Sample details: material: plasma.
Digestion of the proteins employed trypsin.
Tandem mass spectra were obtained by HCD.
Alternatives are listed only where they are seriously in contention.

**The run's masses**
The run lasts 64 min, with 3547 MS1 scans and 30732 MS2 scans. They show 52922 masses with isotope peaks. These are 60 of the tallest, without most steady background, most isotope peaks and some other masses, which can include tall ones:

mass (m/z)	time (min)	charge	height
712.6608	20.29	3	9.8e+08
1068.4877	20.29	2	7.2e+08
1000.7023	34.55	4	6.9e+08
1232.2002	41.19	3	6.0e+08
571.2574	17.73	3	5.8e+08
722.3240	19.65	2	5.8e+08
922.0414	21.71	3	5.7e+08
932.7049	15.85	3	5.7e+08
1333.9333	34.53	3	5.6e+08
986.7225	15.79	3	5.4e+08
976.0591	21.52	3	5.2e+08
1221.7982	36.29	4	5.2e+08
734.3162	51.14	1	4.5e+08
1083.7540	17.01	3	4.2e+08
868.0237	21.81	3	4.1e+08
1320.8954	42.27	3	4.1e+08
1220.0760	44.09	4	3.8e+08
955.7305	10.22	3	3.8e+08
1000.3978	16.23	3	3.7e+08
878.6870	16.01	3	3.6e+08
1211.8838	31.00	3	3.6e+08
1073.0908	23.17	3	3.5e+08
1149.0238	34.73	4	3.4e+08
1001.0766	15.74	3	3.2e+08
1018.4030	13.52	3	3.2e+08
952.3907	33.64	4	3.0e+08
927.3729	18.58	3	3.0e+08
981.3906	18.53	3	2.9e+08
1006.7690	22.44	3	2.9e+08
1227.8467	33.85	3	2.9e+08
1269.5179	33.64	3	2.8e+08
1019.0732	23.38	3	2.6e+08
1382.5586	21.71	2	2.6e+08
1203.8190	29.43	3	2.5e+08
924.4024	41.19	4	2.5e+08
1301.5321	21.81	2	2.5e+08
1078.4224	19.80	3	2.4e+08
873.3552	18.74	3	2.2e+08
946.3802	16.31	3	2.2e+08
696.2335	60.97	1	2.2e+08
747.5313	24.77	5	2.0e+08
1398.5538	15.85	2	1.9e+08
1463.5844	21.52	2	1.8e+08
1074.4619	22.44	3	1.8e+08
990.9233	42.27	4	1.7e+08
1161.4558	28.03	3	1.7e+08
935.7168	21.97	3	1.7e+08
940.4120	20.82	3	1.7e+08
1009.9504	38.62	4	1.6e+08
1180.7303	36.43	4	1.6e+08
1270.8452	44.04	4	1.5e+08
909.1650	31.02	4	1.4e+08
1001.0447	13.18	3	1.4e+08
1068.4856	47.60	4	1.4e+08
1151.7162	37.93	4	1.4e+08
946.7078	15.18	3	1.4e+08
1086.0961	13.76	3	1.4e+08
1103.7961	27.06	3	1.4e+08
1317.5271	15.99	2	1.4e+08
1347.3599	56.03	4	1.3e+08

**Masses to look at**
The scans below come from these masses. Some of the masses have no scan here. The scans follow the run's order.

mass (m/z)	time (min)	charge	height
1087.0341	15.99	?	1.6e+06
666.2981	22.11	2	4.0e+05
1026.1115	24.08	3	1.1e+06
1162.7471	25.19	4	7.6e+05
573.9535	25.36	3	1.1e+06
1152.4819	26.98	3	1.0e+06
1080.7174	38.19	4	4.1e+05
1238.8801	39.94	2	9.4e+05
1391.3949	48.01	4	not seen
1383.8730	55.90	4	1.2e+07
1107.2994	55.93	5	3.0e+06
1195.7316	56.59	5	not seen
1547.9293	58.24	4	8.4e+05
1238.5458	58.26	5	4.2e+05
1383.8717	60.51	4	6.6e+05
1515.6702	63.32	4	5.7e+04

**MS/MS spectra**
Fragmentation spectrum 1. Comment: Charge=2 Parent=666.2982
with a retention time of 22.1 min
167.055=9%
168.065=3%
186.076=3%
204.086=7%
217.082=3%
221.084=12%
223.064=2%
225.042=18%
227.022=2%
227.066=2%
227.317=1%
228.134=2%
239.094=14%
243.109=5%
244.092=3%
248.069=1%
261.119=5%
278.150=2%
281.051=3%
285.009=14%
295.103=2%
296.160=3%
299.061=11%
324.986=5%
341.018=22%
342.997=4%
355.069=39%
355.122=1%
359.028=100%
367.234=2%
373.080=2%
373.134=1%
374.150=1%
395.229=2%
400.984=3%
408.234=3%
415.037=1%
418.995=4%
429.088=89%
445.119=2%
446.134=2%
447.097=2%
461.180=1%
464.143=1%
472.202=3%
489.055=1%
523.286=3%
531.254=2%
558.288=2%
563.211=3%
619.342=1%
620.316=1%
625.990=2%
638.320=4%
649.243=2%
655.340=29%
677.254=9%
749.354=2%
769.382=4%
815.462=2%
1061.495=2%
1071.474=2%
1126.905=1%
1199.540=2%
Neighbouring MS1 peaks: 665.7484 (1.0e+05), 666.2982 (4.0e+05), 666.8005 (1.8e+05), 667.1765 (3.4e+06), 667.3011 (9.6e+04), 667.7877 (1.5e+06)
Fragment annotation: b2 217.08, y2-H2O 243.11, y2-NH3 244.09, y2 261.12, b4-H2O 446.13, b4 464.14, y5 558.29, b5 563.21, y6-NH3 638.32, y6 655.34, b6 677.25, y7 769.38, b10 1071.47, b11 1199.54
Shortlist:
1. DTSC[Carbamidomethyl]VNPPTVQN	0.90

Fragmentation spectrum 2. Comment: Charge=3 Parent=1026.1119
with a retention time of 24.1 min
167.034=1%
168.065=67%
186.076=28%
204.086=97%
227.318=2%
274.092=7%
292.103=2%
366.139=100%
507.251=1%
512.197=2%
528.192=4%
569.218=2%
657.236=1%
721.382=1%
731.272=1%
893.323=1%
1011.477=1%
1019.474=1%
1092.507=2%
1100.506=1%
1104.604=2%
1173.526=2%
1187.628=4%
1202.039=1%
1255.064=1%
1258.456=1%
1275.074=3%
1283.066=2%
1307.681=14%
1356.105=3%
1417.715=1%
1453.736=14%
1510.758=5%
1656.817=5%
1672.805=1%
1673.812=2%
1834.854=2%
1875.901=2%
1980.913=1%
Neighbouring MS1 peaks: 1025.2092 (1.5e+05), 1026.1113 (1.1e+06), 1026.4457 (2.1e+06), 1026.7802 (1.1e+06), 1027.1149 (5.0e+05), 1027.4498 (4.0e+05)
Fragment annotation: ox HexNAc-2H2O 168.07, ox HexNAc-H2O 186.08, ox HexNAc 204.09, ox HexHexNAc 366.14, y5 507.25, ox HexHexNAcFuc 512.20, ox Hex2HexNAc 528.19, y7 721.38, Y0 1104.60, Y1 1307.68, Y1+Fuc 1453.74, Y2 1510.76, Y2+Fuc 1656.82, Y3 1672.81, Y3+i 1673.81, Y4 1834.85
Shortlist:
1. GLNVTLSSTGR, glycosylated (about 1972 Da of glycan, composition uncertain)	0.90

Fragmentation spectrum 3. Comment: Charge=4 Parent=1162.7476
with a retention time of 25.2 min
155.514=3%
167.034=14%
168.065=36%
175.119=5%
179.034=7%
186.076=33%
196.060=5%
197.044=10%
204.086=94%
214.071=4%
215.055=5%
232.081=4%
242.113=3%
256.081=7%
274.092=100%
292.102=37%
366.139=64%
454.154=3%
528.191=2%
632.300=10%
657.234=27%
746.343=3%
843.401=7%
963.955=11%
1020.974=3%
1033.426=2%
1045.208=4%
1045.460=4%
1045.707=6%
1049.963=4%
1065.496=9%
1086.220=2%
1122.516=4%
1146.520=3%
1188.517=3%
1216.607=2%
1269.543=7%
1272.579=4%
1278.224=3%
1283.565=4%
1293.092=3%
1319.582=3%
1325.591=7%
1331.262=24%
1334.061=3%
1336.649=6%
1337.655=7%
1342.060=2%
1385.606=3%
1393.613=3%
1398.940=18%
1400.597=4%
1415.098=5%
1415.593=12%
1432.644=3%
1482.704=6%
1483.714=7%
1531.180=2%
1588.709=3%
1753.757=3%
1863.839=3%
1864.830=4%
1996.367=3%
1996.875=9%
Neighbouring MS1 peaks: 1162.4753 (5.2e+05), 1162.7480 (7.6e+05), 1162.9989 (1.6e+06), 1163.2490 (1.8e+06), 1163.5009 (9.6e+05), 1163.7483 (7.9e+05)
Fragment annotation: none made
Shortlist: none found

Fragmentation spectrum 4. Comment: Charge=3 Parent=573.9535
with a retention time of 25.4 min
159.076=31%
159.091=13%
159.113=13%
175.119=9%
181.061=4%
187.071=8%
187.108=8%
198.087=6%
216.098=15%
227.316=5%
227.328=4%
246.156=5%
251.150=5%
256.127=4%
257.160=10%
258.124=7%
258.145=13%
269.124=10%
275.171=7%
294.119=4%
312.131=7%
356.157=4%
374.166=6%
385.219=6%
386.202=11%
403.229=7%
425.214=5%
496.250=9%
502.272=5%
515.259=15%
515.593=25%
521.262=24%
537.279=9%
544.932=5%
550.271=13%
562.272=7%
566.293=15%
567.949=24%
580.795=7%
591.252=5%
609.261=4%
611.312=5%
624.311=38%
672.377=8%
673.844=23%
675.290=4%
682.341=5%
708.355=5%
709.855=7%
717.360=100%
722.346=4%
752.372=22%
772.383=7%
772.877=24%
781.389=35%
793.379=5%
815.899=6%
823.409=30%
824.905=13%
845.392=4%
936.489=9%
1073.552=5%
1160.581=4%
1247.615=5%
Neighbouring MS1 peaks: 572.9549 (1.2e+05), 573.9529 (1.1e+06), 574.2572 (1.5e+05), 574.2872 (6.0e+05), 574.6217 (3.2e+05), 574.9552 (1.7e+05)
Fragment annotation: b2 159.08, imm W 159.09, SQ-H2O internal 198.09, SQ internal 216.10, LH internal 251.15, y2-H2O 257.16, y2-NH3 258.15, b3-H2O 269.12, y2 275.17, b4-H2O 356.16, b4 374.17, y3-H2O 385.22, y3-NH3 386.20, y3 403.23, SSLH internal 425.21, y13^3 521.26, y14^3 550.27, y4 566.29, precursor-H2O^3 567.95, y11^2 673.84, y12-H2O^2 708.36, y12^2 717.36, y5 752.37, y13-H2O^2 772.38, y13-NH3^2 772.88, y13^2 781.39, y14-H2O^2 815.90, y14^2 824.91
Shortlist:
1. ASQSIGSSLHWYQQK	0.99

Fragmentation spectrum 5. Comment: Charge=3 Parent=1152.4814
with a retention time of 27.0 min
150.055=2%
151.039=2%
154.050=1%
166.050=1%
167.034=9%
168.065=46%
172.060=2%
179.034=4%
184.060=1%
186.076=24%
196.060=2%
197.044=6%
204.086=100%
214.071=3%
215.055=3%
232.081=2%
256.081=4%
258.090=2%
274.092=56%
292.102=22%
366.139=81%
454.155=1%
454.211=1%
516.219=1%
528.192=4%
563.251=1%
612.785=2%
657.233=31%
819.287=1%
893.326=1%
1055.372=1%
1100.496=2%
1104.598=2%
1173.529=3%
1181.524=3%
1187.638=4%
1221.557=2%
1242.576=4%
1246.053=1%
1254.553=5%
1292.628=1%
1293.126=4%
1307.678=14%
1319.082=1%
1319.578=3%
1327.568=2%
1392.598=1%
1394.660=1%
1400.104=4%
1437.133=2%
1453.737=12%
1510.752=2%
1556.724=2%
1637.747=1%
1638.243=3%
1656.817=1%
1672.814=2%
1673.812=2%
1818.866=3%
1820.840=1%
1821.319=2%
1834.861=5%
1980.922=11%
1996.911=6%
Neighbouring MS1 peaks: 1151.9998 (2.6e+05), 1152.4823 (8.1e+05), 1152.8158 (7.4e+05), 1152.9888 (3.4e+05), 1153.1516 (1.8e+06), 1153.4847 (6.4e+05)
Fragment annotation: none made
Shortlist: no reliable match

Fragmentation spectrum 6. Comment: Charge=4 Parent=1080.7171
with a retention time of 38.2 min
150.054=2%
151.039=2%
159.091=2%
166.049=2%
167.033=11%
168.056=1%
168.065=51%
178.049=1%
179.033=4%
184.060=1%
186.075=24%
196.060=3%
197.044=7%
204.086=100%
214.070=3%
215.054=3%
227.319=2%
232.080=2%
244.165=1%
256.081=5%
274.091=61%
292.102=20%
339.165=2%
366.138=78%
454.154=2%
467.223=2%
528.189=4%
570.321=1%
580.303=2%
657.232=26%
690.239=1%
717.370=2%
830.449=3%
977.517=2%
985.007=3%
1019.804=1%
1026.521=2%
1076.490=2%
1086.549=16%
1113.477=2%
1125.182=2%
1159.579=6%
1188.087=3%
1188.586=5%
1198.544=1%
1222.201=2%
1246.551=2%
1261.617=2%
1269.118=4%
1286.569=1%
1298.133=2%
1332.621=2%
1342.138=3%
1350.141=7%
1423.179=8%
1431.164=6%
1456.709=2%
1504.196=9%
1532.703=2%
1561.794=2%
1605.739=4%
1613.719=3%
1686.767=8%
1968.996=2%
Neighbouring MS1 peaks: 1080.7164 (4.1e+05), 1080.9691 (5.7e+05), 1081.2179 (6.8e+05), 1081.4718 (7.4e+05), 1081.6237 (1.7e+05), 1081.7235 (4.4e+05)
Fragment annotation: ox HexNAc-2H2O 168.07, ox HexNAc-H2O 186.08, ox HexNAc 204.09, ox NeuAc-H2O 274.09, ox NeuAc 292.10, ox HexHexNAc 366.14, b4 467.22, ox Hex2HexNAc 528.19, b5 580.30, ox HexHexNAcNeuAc 657.23, b6 717.37, b7 830.45, b8 977.52, Y0^2 985.01, Y1^2 1086.55, Y1+Fuc^2 1159.58, Y2^2 1188.09, Y2^2+i 1188.59, Y3^2 1269.12, Y4^2 1350.14, Y5^2 1431.16, b13 1561.79, Y0 1969.00
Shortlist:
1. TIHDLHLFIENIDFN[Glycan:HexNAc4Hex5Fuc1NeuAc2]K	0.90

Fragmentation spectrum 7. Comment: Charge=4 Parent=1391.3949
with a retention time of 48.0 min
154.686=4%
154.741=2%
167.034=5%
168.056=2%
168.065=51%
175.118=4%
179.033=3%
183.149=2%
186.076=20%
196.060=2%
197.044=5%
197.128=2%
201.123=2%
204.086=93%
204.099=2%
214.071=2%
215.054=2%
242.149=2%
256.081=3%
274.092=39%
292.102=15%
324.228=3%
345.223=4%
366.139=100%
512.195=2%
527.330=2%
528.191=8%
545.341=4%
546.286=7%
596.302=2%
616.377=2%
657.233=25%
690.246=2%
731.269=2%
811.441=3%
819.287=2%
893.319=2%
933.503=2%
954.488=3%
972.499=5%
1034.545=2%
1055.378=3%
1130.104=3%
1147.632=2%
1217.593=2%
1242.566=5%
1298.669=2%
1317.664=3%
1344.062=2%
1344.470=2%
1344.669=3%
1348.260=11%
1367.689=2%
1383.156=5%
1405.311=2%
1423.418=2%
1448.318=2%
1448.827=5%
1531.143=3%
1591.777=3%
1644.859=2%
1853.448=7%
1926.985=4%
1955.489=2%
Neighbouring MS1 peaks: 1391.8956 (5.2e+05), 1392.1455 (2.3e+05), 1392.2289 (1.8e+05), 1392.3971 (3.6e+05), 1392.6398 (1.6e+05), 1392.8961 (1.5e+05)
Fragment annotation: none made
Shortlist: none found

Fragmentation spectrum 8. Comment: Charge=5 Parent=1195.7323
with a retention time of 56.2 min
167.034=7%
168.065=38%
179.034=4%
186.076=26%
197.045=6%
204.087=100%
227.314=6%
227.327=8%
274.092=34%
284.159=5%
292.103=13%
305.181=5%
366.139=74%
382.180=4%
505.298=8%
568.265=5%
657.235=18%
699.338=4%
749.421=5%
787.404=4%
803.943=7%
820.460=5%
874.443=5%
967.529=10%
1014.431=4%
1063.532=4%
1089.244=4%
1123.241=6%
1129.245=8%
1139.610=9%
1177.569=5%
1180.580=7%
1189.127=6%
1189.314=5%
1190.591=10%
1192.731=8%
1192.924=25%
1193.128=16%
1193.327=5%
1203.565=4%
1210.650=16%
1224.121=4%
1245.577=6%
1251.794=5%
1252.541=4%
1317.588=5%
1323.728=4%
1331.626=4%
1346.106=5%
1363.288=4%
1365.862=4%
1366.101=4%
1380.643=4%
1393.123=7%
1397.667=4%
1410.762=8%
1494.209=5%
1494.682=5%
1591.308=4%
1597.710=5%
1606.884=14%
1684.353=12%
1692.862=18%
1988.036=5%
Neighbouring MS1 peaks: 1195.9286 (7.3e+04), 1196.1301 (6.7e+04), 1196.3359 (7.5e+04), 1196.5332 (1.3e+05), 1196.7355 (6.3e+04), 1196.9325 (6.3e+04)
Fragment annotation: ox HexNAc-2H2O 168.07, ox HexNAc-H2O 186.08, ox HexNAc 204.09, SPV internal 284.16, y3 305.18, ox HexHexNAc 366.14, y5 505.30, y7 749.42, y16^2 803.94, y8 820.46, y9 967.53, b20-H2O^2 1063.53, y11 1139.61, b11-NH3 1177.57, y23-H2O^2 1193.13, y12 1210.65, y13 1323.73, y14 1410.76, Y0^2 1591.31, y16 1606.88, Y1^2 1692.86, y19 1988.04
Shortlist:
1. QLAHQSNSTNIFFSPVSIATAFAMLSLGTK carrying about 2791 Da of N-glycan of unsettled composition, taking the precursor as the M+2 isotope peak	0.90

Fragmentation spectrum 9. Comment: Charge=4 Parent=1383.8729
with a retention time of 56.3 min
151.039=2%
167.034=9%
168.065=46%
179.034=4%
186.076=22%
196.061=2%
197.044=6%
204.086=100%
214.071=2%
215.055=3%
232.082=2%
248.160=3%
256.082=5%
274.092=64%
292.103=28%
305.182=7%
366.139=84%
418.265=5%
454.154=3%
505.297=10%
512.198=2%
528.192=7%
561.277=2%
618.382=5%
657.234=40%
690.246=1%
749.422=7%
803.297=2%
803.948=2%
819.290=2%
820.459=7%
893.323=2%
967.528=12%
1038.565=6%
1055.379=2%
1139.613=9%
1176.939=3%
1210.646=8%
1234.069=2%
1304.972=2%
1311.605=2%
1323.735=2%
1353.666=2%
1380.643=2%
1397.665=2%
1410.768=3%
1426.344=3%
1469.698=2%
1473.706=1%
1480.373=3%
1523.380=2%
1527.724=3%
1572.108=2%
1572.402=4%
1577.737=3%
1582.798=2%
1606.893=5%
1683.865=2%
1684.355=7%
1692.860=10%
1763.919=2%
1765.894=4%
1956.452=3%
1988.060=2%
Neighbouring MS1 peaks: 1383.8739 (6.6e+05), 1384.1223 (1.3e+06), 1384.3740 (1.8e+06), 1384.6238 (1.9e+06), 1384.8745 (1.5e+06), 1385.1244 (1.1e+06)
Fragment annotation: ox HexNAc-2H2O 168.07, ox HexNAc-H2O 186.08, ox HexNAc 204.09, y2 248.16, ox NeuAc-H2O 274.09, ox NeuAc 292.10, y3 305.18, ox HexHexNAc 366.14, y4 418.27, y5 505.30, ox HexHexNAcFuc 512.20, ox Hex2HexNAc 528.19, b5-NH3 561.28, y6 618.38, ox HexHexNAcNeuAc 657.23, y7 749.42, y16^2 803.95, y8 820.46, y9 967.53, y10 1038.57, y11 1139.61, y12 1210.65, y13 1323.74, y14 1410.77, y16 1606.89, Y1^2 1692.86, Y1+Fuc^2 1765.89, Y4^2 1956.45, y19 1988.06
Shortlist:
1. QLAHQSN[Glycan:HexNAc4Hex5Fuc1NeuAc2]STNIFFSPVSIATAFAMLSLGTK	0.90

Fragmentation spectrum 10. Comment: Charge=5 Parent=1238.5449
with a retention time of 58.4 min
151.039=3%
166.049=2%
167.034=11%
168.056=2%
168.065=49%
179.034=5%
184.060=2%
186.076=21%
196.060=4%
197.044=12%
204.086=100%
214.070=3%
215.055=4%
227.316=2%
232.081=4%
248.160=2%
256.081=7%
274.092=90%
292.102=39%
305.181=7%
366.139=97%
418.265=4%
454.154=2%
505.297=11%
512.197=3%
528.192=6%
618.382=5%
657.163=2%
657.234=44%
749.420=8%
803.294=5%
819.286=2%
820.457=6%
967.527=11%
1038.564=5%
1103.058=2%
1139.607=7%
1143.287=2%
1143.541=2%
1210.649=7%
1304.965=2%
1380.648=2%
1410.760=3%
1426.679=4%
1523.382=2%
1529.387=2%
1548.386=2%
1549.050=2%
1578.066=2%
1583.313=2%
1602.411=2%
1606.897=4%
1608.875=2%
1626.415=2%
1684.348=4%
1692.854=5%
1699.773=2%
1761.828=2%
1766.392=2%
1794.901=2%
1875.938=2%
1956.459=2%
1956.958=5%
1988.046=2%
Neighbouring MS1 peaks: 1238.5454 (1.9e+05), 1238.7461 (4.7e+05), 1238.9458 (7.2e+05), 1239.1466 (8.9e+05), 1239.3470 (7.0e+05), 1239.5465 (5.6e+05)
Fragment annotation: ox HexNAc-2H2O 168.07, ox HexNAc-H2O 186.08, ox HexNAc 204.09, y2 248.16, ox NeuAc-H2O 274.09, ox NeuAc 292.10, y3 305.18, ox HexHexNAc 366.14, y4 418.27, y5 505.30, ox HexHexNAcFuc 512.20, ox Hex2HexNAc 528.19, y6 618.38, ox HexHexNAcNeuAc 657.23, y7 749.42, y8 820.46, y9 967.53, y10 1038.56, y11 1139.61, y12 1210.65, y14 1410.76, y16 1606.90, Y1^2 1692.85, Y4^2 1956.46, Y4^2+i 1956.96, y19 1988.05
Shortlist:
1. QLAHQSN[Glycan:HexNAc5Hex6Fuc1NeuAc3]STNIFFSPVSIATAFAMLSLGTK	0.90

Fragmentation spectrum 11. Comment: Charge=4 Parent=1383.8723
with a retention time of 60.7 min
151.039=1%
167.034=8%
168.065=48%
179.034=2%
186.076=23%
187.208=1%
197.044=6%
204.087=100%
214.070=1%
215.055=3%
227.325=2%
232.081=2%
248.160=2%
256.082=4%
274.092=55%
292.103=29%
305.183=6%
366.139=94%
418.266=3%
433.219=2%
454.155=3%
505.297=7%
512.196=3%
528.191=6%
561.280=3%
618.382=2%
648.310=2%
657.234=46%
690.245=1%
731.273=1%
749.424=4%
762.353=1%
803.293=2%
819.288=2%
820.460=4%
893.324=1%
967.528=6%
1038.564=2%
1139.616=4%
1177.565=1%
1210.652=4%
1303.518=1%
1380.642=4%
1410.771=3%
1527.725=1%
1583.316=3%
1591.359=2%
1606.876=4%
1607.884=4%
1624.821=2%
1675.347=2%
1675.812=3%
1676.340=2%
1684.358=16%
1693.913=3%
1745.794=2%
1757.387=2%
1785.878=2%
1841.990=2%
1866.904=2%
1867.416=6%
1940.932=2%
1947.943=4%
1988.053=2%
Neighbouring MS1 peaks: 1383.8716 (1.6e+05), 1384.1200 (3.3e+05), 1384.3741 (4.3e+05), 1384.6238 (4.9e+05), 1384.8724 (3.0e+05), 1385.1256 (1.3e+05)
Fragment annotation: none made
Shortlist: none found

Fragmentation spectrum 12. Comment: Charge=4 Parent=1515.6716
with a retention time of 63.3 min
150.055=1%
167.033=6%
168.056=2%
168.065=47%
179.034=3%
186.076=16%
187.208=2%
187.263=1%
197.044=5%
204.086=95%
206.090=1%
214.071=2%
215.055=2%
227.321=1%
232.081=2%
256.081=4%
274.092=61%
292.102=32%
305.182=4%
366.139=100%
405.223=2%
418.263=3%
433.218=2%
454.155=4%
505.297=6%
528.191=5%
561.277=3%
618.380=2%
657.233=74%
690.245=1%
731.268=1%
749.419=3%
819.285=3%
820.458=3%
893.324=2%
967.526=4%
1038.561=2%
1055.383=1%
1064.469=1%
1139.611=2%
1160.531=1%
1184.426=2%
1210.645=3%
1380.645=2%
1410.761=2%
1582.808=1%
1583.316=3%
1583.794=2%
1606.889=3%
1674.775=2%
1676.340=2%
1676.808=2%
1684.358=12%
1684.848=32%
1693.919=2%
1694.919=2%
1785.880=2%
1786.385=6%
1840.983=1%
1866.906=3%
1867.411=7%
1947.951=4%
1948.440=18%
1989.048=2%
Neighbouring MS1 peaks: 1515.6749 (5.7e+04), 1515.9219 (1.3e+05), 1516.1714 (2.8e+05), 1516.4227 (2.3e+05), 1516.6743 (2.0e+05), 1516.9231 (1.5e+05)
Fragment annotation: none made
Shortlist: no reliable match

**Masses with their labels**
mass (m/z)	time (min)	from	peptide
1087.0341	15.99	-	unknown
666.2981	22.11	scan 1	DTSC[Carbamidomethyl]VNPPTVQN
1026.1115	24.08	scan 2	GLNVTLSSTGR carrying about 1972 Da of N-glycan of unsettled composition
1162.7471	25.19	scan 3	unknown
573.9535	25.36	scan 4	ASQSIGSSLHWYQQK
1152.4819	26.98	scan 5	unknown
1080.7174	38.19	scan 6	TIHDLHLFIENIDFN[Glycan:HexNAc4Hex5Fuc1NeuAc2]K
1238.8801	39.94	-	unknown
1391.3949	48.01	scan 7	unknown
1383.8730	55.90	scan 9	QLAHQSN[Glycan:HexNAc4Hex5Fuc1NeuAc2]STNIFFSPVSIATAFAMLSLGTK
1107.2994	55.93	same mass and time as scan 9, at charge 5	QLAHQSN[Glycan:HexNAc4Hex5Fuc1NeuAc2]STNIFFSPVSIATAFAMLSLGTK
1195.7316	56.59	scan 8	QLAHQSNSTNIFFSPVSIATAFAMLSLGTK carrying about 2791 Da of N-glycan of unsettled composition, taking the precursor as the M+2 isotope peak
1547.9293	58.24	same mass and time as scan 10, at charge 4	QLAHQSN[Glycan:HexNAc5Hex6Fuc1NeuAc3]STNIFFSPVSIATAFAMLSLGTK
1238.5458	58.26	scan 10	QLAHQSN[Glycan:HexNAc5Hex6Fuc1NeuAc3]STNIFFSPVSIATAFAMLSLGTK
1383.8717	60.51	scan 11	unknown
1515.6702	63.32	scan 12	unknown